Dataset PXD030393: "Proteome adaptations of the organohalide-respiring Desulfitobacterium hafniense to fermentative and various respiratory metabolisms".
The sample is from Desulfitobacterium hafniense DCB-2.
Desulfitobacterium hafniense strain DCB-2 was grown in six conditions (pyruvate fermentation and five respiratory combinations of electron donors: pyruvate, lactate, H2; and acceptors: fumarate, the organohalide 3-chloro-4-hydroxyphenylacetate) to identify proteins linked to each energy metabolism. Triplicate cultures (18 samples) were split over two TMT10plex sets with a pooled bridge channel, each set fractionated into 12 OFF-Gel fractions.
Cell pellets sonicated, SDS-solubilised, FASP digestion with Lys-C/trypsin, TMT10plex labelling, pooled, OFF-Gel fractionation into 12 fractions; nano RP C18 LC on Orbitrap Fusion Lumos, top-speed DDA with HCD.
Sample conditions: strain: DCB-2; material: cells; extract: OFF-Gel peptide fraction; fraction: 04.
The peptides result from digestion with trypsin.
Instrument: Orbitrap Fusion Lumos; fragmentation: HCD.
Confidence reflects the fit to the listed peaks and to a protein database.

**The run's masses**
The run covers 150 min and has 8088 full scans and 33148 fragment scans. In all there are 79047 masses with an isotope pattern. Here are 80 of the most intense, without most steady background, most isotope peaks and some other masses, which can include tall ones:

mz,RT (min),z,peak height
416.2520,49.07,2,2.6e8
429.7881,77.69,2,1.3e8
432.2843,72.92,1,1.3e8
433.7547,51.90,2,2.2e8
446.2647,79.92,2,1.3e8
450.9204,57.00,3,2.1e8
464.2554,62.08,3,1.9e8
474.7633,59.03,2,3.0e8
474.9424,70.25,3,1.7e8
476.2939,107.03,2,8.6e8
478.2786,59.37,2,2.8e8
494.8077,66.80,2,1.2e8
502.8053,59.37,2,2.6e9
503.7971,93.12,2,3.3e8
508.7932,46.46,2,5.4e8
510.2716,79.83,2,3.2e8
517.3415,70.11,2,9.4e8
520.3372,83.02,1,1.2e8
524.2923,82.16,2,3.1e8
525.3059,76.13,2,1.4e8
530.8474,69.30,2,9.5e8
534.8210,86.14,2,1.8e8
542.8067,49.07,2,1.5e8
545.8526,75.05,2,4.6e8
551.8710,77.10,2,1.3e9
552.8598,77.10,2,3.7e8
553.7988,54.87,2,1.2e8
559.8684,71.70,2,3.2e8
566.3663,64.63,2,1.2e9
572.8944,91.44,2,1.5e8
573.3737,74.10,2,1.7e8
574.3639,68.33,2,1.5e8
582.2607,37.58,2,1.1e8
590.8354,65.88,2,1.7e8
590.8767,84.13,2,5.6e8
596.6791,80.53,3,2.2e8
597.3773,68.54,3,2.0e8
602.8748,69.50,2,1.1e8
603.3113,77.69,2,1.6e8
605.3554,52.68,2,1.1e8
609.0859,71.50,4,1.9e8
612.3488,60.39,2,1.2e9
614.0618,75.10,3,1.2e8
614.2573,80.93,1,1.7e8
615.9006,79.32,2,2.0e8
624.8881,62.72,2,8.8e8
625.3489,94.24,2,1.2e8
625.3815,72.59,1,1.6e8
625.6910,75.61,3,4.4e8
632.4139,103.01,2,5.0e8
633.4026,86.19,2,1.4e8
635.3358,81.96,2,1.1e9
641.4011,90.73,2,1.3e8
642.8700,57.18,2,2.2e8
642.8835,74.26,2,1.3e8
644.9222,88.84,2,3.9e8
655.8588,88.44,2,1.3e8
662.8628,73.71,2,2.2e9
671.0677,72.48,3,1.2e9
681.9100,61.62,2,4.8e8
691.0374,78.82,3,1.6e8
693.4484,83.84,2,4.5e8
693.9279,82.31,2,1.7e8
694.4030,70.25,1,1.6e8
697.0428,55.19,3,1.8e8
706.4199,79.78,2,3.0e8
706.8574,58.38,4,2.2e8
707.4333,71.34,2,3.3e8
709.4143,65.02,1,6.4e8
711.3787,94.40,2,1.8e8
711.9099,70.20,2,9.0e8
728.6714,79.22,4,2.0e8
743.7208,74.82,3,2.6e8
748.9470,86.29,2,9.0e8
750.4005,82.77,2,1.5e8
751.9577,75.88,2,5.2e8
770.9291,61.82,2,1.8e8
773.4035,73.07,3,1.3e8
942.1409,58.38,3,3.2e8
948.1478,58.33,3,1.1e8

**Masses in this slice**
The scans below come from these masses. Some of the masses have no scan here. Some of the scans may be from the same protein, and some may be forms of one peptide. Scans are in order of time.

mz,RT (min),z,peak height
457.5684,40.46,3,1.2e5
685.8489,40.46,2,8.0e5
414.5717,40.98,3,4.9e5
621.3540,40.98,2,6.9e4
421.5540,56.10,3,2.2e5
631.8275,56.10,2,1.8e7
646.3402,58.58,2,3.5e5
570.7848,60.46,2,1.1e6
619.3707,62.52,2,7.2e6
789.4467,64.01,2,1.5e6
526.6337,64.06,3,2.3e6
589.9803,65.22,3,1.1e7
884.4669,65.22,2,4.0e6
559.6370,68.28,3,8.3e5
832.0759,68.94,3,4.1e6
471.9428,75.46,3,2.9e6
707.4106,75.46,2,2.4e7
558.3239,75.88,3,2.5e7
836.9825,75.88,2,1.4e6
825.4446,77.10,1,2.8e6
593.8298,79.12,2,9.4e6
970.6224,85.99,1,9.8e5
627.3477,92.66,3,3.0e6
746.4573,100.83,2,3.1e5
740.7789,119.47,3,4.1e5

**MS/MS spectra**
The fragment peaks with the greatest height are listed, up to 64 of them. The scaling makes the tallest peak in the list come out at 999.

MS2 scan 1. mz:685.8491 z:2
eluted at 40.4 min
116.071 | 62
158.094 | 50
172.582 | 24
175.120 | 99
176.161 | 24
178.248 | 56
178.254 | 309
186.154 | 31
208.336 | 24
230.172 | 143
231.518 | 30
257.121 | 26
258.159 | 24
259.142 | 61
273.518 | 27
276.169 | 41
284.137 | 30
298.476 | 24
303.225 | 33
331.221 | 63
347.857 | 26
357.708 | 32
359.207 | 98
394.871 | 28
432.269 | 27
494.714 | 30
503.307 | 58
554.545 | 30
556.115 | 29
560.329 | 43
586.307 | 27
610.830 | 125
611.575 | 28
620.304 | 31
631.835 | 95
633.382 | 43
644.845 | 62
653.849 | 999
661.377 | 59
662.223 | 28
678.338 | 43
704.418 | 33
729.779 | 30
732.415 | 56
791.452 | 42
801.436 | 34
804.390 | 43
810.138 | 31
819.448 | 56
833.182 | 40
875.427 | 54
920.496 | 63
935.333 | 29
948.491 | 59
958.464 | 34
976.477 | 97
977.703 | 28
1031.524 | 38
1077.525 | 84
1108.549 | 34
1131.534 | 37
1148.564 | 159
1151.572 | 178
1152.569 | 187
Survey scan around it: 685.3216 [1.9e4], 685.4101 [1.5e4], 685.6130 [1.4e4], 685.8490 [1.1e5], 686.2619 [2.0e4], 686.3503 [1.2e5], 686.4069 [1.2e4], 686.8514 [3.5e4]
Explained peaks:
- y1 +R, 175.120
- y2 +T, 276.169
- b1 +(tmt)-T, 331.221
- b2 +T, 432.269
- b3 +A, 503.307
- b4 +G, 560.329
- b5 +T, 661.377
- b6 +A, 732.415
- b7 +S, 819.448
- b8 +E, 948.491
- y1-NH3, 158.094
- y2-H2O, 258.159
- y2-NH3, 259.142
- y3-CH4SO, 359.207
- y8-CH4SO, 804.390
- y9-CH4SO, 875.427
- y10-CH4SO, 976.477
- b7-H2O, 801.436
- b9-CH4SO, 1031.524
- b9-H2O, 1077.525
- a1, 303.225
- a5, 633.382
- a6, 704.418
- a7, 791.452
- a8, 920.496
- parent-CH4SO(2+), 653.849
- whole tag, 230.172
Proposed sequence: (tmt)-TTAGTASEM(ox)TR, 0.99
From: Iron-containing alcohol dehydrogenase (Dhaf_0514, B8FUT5)

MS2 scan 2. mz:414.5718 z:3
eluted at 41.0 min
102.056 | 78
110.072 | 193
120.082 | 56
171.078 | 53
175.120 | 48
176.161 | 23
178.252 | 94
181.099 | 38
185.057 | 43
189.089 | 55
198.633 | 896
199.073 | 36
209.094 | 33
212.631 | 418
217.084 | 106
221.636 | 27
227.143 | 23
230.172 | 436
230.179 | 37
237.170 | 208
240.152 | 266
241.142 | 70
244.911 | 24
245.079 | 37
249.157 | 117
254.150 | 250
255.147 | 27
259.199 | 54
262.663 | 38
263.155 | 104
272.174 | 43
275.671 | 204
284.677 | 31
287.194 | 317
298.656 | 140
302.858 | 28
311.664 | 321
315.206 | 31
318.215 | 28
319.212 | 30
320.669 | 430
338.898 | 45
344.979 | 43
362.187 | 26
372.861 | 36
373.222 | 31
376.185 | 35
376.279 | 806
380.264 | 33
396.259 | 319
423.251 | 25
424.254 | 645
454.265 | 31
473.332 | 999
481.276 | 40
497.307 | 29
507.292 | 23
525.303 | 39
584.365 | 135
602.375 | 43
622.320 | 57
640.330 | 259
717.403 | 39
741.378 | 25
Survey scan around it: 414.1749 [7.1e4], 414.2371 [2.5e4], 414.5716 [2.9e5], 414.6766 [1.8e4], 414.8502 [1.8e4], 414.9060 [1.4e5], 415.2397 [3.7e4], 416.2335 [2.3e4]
Explained peaks:
- y1 +K(tmt), 376.279
- y2 +P, 473.332
- y2(2+), 237.170
- y3 +E, 602.375
- y4 +D, 717.403
- b1 +(tmt)-G, 287.194
- b2 +H, 424.254
- b2(2+), 212.631
- b3 +T, 525.303
- b3(2+), 263.155
- b4 +D, 640.330
- b4(2+), 320.669
- y3-H2O, 584.365
- b3-H2O, 507.292
- b3-H2O(2+), 254.150
- b4-H2O, 622.320
- b4-H2O(2+), 311.664
- b5-H2O(2+), 376.185
- a1, 259.199
- a2, 396.259
- a3, 497.307
- int(TD-CO), 189.089
- int(TD-H2O), 199.073
- int(TD), 217.084
- int(DE), 245.079
- E immonium, 102.056
- H immonium, 110.072
- whole tag, 230.172
Proposed sequence: (tmt)-GHTDEPK(tmt), 0.99
From: DNA-directed RNA polymerase subunit alpha (rpoA, B8G1Z4)

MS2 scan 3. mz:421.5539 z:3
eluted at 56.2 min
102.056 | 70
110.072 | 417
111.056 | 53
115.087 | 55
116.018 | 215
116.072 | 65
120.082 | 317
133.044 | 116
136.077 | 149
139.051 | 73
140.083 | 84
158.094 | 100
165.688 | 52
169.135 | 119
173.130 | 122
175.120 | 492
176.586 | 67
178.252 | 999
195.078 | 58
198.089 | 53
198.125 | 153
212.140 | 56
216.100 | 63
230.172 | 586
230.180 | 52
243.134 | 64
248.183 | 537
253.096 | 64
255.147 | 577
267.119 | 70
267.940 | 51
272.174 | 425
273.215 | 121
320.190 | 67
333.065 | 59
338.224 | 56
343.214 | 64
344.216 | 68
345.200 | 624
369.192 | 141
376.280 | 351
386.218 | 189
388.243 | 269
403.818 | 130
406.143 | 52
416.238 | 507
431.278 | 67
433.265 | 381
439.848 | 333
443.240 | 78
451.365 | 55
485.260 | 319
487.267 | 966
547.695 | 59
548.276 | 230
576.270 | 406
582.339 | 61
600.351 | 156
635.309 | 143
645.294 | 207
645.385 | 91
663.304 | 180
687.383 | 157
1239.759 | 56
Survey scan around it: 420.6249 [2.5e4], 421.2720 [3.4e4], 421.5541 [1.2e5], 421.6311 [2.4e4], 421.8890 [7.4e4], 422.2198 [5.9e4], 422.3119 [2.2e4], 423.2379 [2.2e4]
Explained peaks:
- y1 +R, 175.120
- y2 +P, 272.174
- y3 +N, 386.218
- y4 +T, 487.267
- y5 +L, 600.351
- y6 +S, 687.383
- b1 +(tmt)-D, 345.200
- b2 +A, 416.238
- b3 +C(cam), 576.270
- b4 +S, 663.304
- y1-NH3, 158.094
- y2-NH3, 255.147
- y3-NH3, 369.192
- y5-H2O, 582.339
- b4-H2O, 645.294
- a2, 388.243
- a3, 548.276
- a4, 635.309
- int(TN-H2O), 198.089
- int(TN), 216.100
- C(cam) immonium, 133.044
- whole tag, 230.172
Proposed sequence: (tmt)-DAC(cam)SLTNPR, 0.99
From: Iron-containing alcohol dehydrogenase (Dhaf_0514, B8FUT5)

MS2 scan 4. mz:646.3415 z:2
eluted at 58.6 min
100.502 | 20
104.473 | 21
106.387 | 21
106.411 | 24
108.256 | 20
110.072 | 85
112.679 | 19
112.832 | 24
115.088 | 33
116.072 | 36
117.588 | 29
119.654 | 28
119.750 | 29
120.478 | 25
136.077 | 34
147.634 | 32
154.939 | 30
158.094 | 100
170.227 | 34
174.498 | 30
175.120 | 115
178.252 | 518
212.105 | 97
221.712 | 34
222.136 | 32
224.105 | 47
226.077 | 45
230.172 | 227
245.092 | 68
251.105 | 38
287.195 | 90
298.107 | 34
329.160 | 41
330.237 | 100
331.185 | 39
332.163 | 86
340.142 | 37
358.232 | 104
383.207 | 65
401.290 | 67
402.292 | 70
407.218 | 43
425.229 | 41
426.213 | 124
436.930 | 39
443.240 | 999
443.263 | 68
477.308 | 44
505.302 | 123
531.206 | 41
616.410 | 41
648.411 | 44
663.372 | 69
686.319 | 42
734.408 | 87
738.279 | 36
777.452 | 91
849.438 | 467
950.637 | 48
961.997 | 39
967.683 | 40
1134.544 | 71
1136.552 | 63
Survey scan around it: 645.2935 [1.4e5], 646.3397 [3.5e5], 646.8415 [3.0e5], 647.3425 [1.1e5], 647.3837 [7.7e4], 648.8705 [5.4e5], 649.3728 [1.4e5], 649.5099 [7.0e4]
Explained peaks:
- y1 +R, 175.120
- y4 +PNG, 443.240
- b1 +(tmt)-G, 287.195
- b2 +A, 358.232
- b3 +F, 505.302
- b5 +TG, 663.372
- b6 +A, 734.408
- b7 +D, 849.438
- y1-NH3, 158.094
- y3-NH3, 329.160
- y4-H2O, 425.229
- y4-NH3, 426.213
- a2, 330.237
- a3, 477.308
- int(PN), 212.105
- whole tag, 230.172
Proposed sequence: (tmt)-GAFTGADPNGR, 0.99
From: Sigma54 specific transcriptional regulator, Fis family (Dhaf_2964, B8FYR4)

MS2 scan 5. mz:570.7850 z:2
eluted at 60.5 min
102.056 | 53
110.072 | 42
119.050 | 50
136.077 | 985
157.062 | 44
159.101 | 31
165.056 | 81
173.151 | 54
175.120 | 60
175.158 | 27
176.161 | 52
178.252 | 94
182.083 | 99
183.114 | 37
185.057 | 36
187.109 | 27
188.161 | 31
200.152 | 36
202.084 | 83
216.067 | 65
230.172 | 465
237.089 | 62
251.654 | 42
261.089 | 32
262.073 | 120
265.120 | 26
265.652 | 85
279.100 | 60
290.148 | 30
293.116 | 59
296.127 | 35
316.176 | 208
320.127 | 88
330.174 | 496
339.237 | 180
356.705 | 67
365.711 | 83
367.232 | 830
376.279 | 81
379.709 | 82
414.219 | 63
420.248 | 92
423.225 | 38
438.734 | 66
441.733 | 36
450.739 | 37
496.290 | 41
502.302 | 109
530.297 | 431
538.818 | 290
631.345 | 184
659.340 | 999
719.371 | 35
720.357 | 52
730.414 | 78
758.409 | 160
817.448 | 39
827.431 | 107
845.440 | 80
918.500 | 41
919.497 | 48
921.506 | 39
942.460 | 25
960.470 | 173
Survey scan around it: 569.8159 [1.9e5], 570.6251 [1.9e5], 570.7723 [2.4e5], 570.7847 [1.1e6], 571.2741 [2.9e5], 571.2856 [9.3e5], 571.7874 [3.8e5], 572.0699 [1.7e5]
Explained peaks:
- y1 +Y, 182.083
- y2 +N, 296.127
- b1 +(tmt)-H, 367.232
- b2 +Y, 530.297
- b3 +E, 659.340
- b4 +V, 758.409
- b4(2+), 379.709
- b5 +S, 845.440
- b5(2+), 423.225
- y2-NH3, 279.100
- b5-H2O, 827.431
- b5-H2O(2+), 414.219
- b6-NH3, 942.460
- a1, 339.237
- a2, 502.302
- a3, 631.345
- a4, 730.414
- a5, 817.448
- int(VS), 187.109
- int(SN), 202.084
- int(YE-CO), 265.120
- int(YE), 293.116
- E immonium, 102.056
- H immonium, 110.072
- Y immonium, 136.077
- whole tag, 230.172
Proposed sequence: (tmt)-HYEVSNY, 0.98
From: Heme chaperone HemW (Dhaf_4306, B8FUP1)

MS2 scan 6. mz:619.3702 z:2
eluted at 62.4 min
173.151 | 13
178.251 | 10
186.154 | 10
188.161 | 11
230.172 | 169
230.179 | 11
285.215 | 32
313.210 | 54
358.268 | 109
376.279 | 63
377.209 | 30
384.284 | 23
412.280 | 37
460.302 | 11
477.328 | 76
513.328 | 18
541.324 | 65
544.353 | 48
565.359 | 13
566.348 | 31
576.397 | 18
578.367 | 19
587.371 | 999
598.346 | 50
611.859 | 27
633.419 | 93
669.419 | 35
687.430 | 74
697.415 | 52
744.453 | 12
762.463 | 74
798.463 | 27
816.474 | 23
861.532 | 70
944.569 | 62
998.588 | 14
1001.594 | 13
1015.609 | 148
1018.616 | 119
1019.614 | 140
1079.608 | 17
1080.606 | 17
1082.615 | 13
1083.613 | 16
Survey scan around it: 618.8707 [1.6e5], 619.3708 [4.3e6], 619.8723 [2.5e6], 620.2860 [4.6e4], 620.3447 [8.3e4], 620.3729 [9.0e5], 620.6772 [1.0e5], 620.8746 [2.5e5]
Explained peaks: -
Proposed sequence: not identified

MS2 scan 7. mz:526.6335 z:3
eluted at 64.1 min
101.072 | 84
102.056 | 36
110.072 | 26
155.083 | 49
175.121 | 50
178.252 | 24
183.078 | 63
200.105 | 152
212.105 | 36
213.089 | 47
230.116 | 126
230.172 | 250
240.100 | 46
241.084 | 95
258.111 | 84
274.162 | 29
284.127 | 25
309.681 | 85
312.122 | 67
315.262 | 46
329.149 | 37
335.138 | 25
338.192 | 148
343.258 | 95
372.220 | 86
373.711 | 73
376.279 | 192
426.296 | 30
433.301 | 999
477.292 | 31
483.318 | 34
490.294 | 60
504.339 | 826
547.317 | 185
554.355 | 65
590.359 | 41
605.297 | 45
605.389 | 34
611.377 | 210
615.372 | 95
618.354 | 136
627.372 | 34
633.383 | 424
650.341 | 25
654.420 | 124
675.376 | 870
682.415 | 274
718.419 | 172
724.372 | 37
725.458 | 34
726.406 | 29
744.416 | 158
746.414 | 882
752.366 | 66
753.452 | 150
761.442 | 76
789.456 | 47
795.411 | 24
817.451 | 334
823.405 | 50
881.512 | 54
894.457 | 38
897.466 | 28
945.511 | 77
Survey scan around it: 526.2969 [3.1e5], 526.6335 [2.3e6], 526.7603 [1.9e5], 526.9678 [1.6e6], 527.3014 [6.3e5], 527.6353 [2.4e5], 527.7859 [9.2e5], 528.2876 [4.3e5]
Explained peaks:
- y1 +K(tmt), 376.279
- y2 +G, 433.301
- y3 +A, 504.339
- y4 +E, 633.383
- y5 +Q, 761.442
- b1 +(tmt)-L, 343.258
- b2 +M(ox), 490.294
- b3 +G, 547.317
- b4 +A, 618.354
- b5 +G, 675.376
- b6 +A, 746.414
- b7 +A, 817.451
- b8 +Q, 945.511
- y4-H2O, 615.372
- y5-NH3, 744.416
- y5-H2O(2+), 372.220
- b2-CH4SO, 426.296
- b3-CH4SO, 483.318
- b4-CH4SO, 554.355
- b5-CH4SO, 611.377
- b6-CH4SO, 682.415
- b7-CH4SO, 753.452
- b8-CH4SO, 881.512
- a1, 315.262
- a4, 590.359
- a6, 718.419
- a7, 789.456
- int(AQ), 200.105
- int(QE-CO), 230.116
- int(QE-H2O), 240.100
- int(QE), 258.111
- int(AQE), 329.149
- Q immonium, 101.072
- E immonium, 102.056
- whole tag, 230.172
Proposed sequence: (tmt)-LM(ox)GAGAAQEAGK(tmt), 0.99
From: Iron-containing alcohol dehydrogenase (Dhaf_0514, B8FUT5)

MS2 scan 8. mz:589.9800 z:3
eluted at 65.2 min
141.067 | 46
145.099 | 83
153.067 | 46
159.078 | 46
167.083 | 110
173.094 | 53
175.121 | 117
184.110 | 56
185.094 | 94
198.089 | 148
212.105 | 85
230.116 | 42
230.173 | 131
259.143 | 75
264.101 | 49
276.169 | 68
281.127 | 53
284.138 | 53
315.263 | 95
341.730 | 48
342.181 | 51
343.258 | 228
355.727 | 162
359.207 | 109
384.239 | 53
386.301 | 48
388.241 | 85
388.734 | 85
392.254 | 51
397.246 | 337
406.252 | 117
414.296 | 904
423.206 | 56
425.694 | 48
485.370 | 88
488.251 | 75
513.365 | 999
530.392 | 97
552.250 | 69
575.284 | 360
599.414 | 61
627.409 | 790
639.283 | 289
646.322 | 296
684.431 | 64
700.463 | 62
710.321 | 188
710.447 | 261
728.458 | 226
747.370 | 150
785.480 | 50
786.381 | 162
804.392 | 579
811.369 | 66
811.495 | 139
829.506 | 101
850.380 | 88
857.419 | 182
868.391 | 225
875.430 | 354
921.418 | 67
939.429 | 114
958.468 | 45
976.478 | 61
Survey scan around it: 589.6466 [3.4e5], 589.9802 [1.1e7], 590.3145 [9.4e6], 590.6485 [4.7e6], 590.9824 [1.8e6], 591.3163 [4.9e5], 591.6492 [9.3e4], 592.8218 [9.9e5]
Relative to scan 1, this peptide measures about 397.23 Da heavier. The peaks in common include that scan's y1 and y2. Shifted by that mass: that scan's b1 to 728.458 (b5 here), b2 to 829.506 (b6 here).
Explained peaks:
- y1 +R, 175.121
- y2 +T, 276.169
- y3 +M(ox), 423.206
- y3(2+), 212.105
- y4 +E, 552.250
- y5 +S, 639.283
- y6 +A, 710.321
- y7 +T, 811.369
- y8 +G, 868.391
- y9 +A, 939.429
- b1 +(tmt)-I, 343.258
- b2 +A, 414.296
- b3 +V, 513.365
- b4 +N, 627.409
- b5 +T, 728.458
- b6 +T, 829.506
- y2-NH3, 259.143
- y3-CH4SO, 359.207
- y4-CH4SO, 488.251
- y5-CH4SO, 575.284
- y6-CH4SO, 646.322
- y7-CH4SO, 747.370
- y8-CH4SO, 804.392
- y8-H2O, 850.380
- y8-H2O(2+), 425.694
- y9-CH4SO, 875.430
- y9-H2O, 921.418
- y10-CH4SO, 976.478
- b5-H2O, 710.447
- b6-H2O, 811.495
- a1, 315.263
- a2, 386.301
- a3, 485.370
- a4, 599.414
- a5, 700.463
- int(GT-H2O), 141.067
- int(TA-CO), 145.099
- int(GT), 159.078
- int(TA), 173.094
- int(TAG), 230.116
- whole tag, 230.173
Proposed sequence: (tmt)-IAVNTTAGTASEM(ox)TR, 0.99
From: Iron-containing alcohol dehydrogenase (Dhaf_0514, B8FUT5)

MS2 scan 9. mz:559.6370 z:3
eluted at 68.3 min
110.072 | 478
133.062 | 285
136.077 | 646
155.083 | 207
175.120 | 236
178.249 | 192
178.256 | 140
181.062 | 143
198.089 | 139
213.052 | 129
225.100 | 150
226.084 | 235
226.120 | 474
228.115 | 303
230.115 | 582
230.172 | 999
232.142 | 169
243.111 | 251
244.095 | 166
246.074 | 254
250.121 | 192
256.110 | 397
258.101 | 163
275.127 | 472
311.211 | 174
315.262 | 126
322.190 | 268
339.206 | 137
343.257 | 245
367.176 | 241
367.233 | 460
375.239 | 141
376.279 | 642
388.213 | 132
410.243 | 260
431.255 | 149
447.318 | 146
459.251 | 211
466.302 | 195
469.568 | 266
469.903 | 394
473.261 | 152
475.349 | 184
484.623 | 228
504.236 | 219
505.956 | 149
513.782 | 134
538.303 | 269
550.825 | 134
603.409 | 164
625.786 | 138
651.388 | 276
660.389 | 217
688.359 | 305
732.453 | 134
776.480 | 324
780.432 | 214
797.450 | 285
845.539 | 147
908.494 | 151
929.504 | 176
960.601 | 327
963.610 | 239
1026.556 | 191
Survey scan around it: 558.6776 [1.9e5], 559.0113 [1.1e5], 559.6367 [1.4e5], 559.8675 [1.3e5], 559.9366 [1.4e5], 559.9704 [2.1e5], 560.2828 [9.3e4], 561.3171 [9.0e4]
Explained peaks:
- y1 +R, 175.120
- y3 +SI, 375.239
- y4 +Y, 538.303
- y5 +L, 651.388
- y6 +E, 780.432
- y8 +GA, 908.494
- b1 +(tmt)-H, 367.233
- b2 +V, 466.302
- H immonium, 110.072
- Y immonium, 136.077
- whole tag, 230.172
Proposed sequence: (tmt)-HVSESGAELYSIR, 0.99
From: Sulfite reductase, dissimilatory-type beta subunit (Dhaf_0253, B8G0Q2)

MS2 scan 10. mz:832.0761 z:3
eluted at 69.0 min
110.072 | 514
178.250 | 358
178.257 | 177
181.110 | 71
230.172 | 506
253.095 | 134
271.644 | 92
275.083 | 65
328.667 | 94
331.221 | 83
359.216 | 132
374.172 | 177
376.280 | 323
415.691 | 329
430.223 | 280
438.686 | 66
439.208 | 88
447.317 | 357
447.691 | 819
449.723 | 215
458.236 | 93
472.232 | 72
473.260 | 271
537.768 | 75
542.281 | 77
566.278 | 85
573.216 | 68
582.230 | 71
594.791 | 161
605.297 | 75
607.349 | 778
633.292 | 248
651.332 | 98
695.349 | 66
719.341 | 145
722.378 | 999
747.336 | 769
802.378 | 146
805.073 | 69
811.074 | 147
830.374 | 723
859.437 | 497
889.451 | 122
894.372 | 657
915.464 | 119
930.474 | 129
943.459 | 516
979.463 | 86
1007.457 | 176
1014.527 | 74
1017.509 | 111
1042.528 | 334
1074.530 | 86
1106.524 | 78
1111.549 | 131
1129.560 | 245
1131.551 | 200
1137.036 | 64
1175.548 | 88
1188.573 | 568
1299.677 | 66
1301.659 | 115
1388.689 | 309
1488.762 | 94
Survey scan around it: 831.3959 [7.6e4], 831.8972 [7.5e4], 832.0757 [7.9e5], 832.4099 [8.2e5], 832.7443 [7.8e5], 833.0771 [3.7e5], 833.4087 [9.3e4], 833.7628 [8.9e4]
Explained peaks:
- y1 +K(tmt), 376.280
- y2 +A, 447.317
- y3 +C(cam), 607.349
- y4 +D, 722.378
- y5 +H, 859.437
- y5(2+), 430.223
- y6 +A, 930.474
- y7 +S, 1017.509
- y8 +G, 1074.530
- y8(2+), 537.768
- y9 +G, 1131.551
- y9(2+), 566.278
- y10 +G, 1188.573
- y10(2+), 594.791
- y11 +L, 1301.659
- y11(2+), 651.332
- y12 +S, 1388.689
- b1 +(tmt)-E, 359.216
- b2 +N, 473.260
- b3 +C(cam), 633.292
- b4 +N, 747.336
- b5 +M(ox), 894.372
- b6 +I, 1007.457
- b7 +V, 1106.524
- b5-CH4SO, 830.374
- b6-CH4SO, 943.459
- b7-CH4SO, 1042.528
- b8-CH4SO, 1129.560
- b8-H2O, 1175.548
- b10-CH4SO, 1299.677
- a1, 331.221
- a3, 605.297
- a4, 719.341
- a6, 979.463
- int(HD), 253.095
- int(NC(cam)), 275.083
- H immonium, 110.072
- whole tag, 230.172
Proposed sequence: (tmt)-ENC(cam)NM(ox)IVSLGGGSAHDC(cam)AK(tmt), 0.99
From: Iron-containing alcohol dehydrogenase (Dhaf_0514, B8FUT5)

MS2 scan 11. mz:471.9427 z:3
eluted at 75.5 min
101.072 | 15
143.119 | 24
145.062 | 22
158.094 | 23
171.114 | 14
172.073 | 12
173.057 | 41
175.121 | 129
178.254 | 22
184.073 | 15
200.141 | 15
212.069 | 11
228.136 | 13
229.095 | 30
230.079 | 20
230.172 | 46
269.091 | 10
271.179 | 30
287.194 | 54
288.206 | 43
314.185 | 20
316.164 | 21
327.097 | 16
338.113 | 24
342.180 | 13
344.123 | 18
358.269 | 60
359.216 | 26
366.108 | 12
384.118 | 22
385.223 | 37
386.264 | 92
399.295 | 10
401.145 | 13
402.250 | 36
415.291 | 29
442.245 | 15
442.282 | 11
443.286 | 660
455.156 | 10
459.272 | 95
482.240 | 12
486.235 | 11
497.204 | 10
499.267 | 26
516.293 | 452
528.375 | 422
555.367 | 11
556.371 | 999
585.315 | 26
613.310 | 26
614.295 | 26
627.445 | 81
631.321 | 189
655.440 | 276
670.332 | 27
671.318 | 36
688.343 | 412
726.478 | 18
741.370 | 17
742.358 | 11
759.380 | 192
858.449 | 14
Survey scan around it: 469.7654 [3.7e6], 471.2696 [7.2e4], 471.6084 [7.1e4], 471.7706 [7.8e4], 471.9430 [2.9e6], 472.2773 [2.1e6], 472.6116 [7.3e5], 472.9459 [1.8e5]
Explained peaks:
- y1 +R, 175.121
- y2 +I, 288.206
- y3 +N, 402.250
- y4 +G, 459.272
- y5 +G, 516.293
- y6 +N(deam), 631.321
- y6(2+), 316.164
- y7 +G, 688.343
- y8 +A, 759.380
- y9 +V, 858.449
- b1 +(tmt)-G, 287.194
- b2 +V, 386.264
- b3 +G, 443.286
- b4 +L, 556.371
- b5 +V, 655.440
- b6 +A, 726.478
- y1-NH3, 158.094
- y2-NH3, 271.179
- y3-NH3, 385.223
- y4-NH3, 442.245
- y5-NH3, 499.267
- y6-NH3, 614.295
- y7-NH3, 671.318
- y8-NH3, 742.358
- a2, 358.269
- a3, 415.291
- a4, 528.375
- a5, 627.445
- int(GL-CO), 143.119
- int(GN(deam)-CO), 145.062
- int(GL), 171.114
- int(GN), 172.073
- int(GN(deam)), 173.057
- int(NI-CO), 200.141
- int(NI), 228.136
- int(GGN), 229.095
- int(GN(deam)G), 230.079
- int(GGNI), 342.180
- int(N(deam)GGN), 344.123
- whole tag, 230.172
Proposed sequence: (tmt)-GVGLVAGN(deam)GGNIR, 0.99
From: Iron-containing alcohol dehydrogenase (Dhaf_0514, B8FUT5)

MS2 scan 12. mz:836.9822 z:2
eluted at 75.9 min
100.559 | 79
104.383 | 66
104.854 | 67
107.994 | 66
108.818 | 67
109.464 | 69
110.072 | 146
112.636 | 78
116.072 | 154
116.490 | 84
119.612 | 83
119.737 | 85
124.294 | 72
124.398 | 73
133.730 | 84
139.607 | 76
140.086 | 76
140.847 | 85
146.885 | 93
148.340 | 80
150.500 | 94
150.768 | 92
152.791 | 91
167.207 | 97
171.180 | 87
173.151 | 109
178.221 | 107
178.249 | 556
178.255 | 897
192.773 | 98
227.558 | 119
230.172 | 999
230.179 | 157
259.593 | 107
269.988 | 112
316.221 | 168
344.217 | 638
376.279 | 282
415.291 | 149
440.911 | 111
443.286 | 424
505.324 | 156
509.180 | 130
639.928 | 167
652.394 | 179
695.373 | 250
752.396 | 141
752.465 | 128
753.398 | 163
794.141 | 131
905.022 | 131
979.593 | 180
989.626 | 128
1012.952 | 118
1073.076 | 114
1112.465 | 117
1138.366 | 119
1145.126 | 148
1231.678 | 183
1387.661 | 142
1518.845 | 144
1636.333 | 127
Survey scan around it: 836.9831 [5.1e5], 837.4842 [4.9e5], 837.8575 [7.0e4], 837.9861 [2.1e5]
Explained peaks:
- y1 +K(tmt), 376.279
- y2 +E, 505.324
- y3 +F, 652.394
- b1 +(tmt)-N, 344.217
- b2 +V, 443.286
- b4 +HD, 695.373
- b5 +G, 752.396
- a1, 316.221
- a2, 415.291
- H immonium, 110.072
- whole tag, 230.172
Proposed sequence: (tmt)-NVHDGVAVFEK(tmt), 0.99
From: Iron-containing alcohol dehydrogenase (Dhaf_0514, B8FUT5)

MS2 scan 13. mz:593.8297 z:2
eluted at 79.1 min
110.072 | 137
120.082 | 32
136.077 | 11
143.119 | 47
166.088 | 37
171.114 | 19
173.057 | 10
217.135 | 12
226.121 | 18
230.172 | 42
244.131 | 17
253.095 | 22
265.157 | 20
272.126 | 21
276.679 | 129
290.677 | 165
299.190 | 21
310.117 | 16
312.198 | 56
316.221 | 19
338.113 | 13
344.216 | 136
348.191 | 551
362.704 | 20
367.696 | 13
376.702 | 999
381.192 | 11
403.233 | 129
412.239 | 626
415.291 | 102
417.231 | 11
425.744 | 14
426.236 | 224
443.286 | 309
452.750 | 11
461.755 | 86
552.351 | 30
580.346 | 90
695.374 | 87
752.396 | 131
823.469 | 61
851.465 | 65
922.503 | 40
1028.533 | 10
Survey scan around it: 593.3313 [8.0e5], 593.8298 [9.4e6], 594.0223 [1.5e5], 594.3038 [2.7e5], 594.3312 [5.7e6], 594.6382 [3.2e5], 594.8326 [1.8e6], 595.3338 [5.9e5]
Compared with scan 12, the neutral mass is about 486.31 Da lighter. The peaks in common include that scan's b1, b2, b4 and b5. Moved by the same mass: that scan's y3 to 166.088 (y1 here).
Explained peaks:
- y1 +F, 166.088
- y2 +V, 265.157
- b1 +(tmt)-N, 344.216
- b2 +V, 443.286
- b3 +H, 580.346
- b4 +D, 695.374
- b4(2+), 348.191
- b5 +G, 752.396
- b5(2+), 376.702
- b6 +V, 851.465
- b6(2+), 426.236
- b7 +A, 922.503
- b7(2+), 461.755
- b5-H2O(2+), 367.696
- b6-H2O(2+), 417.231
- b7-H2O(2+), 452.750
- a1, 316.221
- a2, 415.291
- a3, 552.351
- a6, 823.469
- int(VA-CO), 143.119
- int(VA), 171.114
- int(DG), 173.057
- int(HD), 253.095
- int(DGV), 272.126
- int(HDG), 310.117
- H immonium, 110.072
- F immonium, 120.082
- whole tag, 230.172
Proposed sequence: (tmt)-NVHDGVAVF, 0.99
From: Iron-containing alcohol dehydrogenase (Dhaf_0514, B8FUT5)

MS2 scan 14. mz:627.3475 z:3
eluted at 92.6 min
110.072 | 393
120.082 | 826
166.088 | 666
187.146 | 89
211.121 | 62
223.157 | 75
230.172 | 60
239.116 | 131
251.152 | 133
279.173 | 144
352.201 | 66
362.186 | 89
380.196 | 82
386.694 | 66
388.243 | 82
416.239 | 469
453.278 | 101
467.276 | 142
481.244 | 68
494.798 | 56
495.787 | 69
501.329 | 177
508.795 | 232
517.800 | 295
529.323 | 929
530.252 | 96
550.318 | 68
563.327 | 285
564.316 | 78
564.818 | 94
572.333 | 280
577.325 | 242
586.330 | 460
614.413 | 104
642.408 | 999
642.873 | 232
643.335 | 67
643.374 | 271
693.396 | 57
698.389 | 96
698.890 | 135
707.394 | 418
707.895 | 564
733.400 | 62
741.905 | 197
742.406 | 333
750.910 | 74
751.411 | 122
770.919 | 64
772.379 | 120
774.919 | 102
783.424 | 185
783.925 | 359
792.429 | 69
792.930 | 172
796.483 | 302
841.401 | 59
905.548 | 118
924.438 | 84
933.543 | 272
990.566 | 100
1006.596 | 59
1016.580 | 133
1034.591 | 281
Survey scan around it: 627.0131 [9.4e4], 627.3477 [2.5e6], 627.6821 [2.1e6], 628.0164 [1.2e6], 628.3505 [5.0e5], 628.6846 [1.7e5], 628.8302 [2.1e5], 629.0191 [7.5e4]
Explained peaks:
- y1 +F, 166.088
- y2 +L, 279.173
- b2 +(tmt)-GE, 416.239
- b3 +I, 529.323
- b4 +L, 642.408
- b6 +PG, 796.483
- b7 +H, 933.543
- b7(2+), 467.276
- b8 +T, 1034.591
- b8(2+), 517.800
- b9(2+) +H, 586.330
- b10(2+) +L, 642.873
- b11(2+) +E, 707.394
- b12(2+) +S, 750.910
- b8-H2O, 1016.580
- b8-H2O(2+), 508.795
- b9-H2O(2+), 577.325
- b11-H2O(2+), 698.389
- b12-H2O(2+), 741.905
- b13-H2O(2+), 792.429
- a2, 388.243
- a3, 501.329
- a4, 614.413
- a7, 905.548
- a8, 1006.596
- int(HT-CO), 211.121
- int(HL-CO), 223.157
- int(HT), 239.116
- int(HL), 251.152
- int(THL), 352.201
- int(HLE-H2O), 362.186
- int(HLE), 380.196
- int(EILP), 453.278
- int(THLE), 481.244
- int(PGHTH), 530.252
- int(PGHTHL), 643.335
- H immonium, 110.072
- F immonium, 120.082
- whole tag, 230.172
- b10(2+) iso1, 643.374
- b11-H2O(2+) iso1, 698.890
- b11(2+) iso1, 707.895
- b12-H2O(2+) iso1, 742.406
- b12(2+) iso1, 751.411
Proposed sequence: (tmt)-GEILPGHTHLESTLF, 0.99
From: Cupin 2 conserved barrel domain protein (Dhaf_2888, B8FXJ2)

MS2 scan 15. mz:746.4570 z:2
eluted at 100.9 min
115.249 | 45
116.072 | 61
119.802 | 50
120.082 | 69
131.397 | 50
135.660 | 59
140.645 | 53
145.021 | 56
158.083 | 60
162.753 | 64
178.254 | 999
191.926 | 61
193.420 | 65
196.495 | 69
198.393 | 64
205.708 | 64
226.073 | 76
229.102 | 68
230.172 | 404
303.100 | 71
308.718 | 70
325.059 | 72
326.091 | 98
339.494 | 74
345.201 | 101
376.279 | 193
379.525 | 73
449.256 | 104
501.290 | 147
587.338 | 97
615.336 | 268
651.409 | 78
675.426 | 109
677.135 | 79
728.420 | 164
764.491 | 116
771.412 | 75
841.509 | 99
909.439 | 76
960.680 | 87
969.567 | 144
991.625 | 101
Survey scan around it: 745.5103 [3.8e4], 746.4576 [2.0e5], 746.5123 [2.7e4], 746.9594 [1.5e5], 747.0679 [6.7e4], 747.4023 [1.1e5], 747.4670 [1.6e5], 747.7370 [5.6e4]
Explained peaks:
- y1 +K(tmt), 376.279
- y3 +QF, 651.409
- y4 +L, 764.491
- y6 +NL, 991.625
- b1 +(tmt)-D, 345.201
- b3 +GV, 501.290
- b4 +N, 615.336
- b5 +L, 728.420
- b6 +L, 841.509
- b7 +Q, 969.567
- a4, 587.338
- F immonium, 120.082
- whole tag, 230.172
Proposed sequence: (tmt)-DGVNLLQFK(tmt), 0.99
From: Heme chaperone HemW (Dhaf_4306, B8FUP1)

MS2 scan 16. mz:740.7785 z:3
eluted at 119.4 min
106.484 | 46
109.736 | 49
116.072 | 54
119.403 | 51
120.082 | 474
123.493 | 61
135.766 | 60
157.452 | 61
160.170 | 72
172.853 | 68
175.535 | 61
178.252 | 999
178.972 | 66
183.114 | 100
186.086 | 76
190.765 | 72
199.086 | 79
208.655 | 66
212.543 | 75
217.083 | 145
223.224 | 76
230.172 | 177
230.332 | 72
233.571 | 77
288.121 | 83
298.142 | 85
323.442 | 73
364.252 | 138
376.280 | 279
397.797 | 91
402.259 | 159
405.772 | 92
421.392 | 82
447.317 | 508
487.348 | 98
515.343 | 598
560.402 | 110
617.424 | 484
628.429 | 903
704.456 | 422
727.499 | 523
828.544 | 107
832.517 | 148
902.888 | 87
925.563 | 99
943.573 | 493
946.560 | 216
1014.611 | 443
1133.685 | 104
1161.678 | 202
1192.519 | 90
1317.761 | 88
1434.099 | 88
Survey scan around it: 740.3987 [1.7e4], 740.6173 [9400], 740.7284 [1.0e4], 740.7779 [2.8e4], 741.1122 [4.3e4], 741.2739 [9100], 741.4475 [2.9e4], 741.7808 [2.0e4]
Explained peaks:
- y1 +K(tmt), 376.280
- y2 +A, 447.317
- y3 +L, 560.402
- y4 +G, 617.424
- y5 +S, 704.456
- y6 +Q, 832.517
- y7 +N, 946.560
- b2 +(tmt)-TA, 402.259
- b3 +L, 515.343
- b4 +L, 628.429
- b5 +V, 727.499
- b6 +T, 828.544
- b7 +D, 943.573
- b8 +A, 1014.611
- b9 +F, 1161.678
- b7-H2O, 925.563
- a3, 487.348
- a9, 1133.685
- int(TD), 217.083
- int(TDA), 288.121
- F immonium, 120.082
- whole tag, 230.172
Proposed sequence: (tmt)-TALLVTDAFLNQSGLAK(tmt), 0.99
From: Iron-containing alcohol dehydrogenase (Dhaf_0514, B8FUT5)

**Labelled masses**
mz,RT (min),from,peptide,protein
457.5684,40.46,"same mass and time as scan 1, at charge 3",(tmt)-TTAGTASEM(ox)TR,Iron-containing alcohol dehydrogenase (B8FUT5)
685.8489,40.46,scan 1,(tmt)-TTAGTASEM(ox)TR,Iron-containing alcohol dehydrogenase (B8FUT5)
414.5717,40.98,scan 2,(tmt)-GHTDEPK(tmt),rpoA
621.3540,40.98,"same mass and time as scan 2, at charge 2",(tmt)-GHTDEPK(tmt),rpoA
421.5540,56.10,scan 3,(tmt)-DAC(cam)SLTNPR,Iron-containing alcohol dehydrogenase (B8FUT5)
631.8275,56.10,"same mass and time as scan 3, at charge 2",(tmt)-DAC(cam)SLTNPR,Iron-containing alcohol dehydrogenase (B8FUT5)
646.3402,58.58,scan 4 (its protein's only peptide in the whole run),(tmt)-GAFTGADPNGR,"Sigma54 specific transcriptional regulator, Fis family (B8FYR4) (rests on one peptide)"
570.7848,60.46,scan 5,(tmt)-HYEVSNY,Heme chaperone HemW (B8FUP1)
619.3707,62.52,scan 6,unknown,-
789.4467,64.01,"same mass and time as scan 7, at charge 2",(tmt)-LM(ox)GAGAAQEAGK(tmt),Iron-containing alcohol dehydrogenase (B8FUT5)
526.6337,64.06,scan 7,(tmt)-LM(ox)GAGAAQEAGK(tmt),Iron-containing alcohol dehydrogenase (B8FUT5)
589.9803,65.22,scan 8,(tmt)-IAVNTTAGTASEM(ox)TR,Iron-containing alcohol dehydrogenase (B8FUT5)
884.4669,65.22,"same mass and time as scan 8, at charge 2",(tmt)-IAVNTTAGTASEM(ox)TR,Iron-containing alcohol dehydrogenase (B8FUT5)
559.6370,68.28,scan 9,(tmt)-HVSESGAELYSIR,"Sulfite reductase, dissimilatory-type beta subunit (B8G0Q2)"
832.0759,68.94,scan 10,(tmt)-ENC(cam)NM(ox)IVSLGGGSAHDC(cam)AK(tmt),Iron-containing alcohol dehydrogenase (B8FUT5)
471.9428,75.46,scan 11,(tmt)-GVGLVAGN(deam)GGNIR,Iron-containing alcohol dehydrogenase (B8FUT5)
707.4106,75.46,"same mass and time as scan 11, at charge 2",(tmt)-GVGLVAGN(deam)GGNIR,Iron-containing alcohol dehydrogenase (B8FUT5)
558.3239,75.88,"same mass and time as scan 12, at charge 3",(tmt)-NVHDGVAVFEK(tmt),Iron-containing alcohol dehydrogenase (B8FUT5)
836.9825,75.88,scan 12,(tmt)-NVHDGVAVFEK(tmt),Iron-containing alcohol dehydrogenase (B8FUT5)
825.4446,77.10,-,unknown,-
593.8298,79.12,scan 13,(tmt)-NVHDGVAVF,Iron-containing alcohol dehydrogenase (B8FUT5)
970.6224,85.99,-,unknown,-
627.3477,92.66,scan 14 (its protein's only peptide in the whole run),(tmt)-GEILPGHTHLESTLF,Cupin 2 conserved barrel domain protein (B8FXJ2) (rests on one peptide)
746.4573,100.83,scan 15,(tmt)-DGVNLLQFK(tmt),Heme chaperone HemW (B8FUP1)
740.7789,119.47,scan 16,(tmt)-TALLVTDAFLNQSGLAK(tmt),Iron-containing alcohol dehydrogenase (B8FUT5)

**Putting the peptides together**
- Scans 1, 3, 7, 8, 10, 11, 12, 13 and 16: 9 peptides of Iron-containing alcohol dehydrogenase (Dhaf_0514, B8FUT5). These scans cover residues 17-28, 37-53, 80-122, 138-152 and 364-372 of its 387 residues.
- Scans 5 and 15: 2 peptides of Heme chaperone HemW (Dhaf_4306, B8FUP1). These scans cover residues 231-237 and 318-326 of its 375 residues.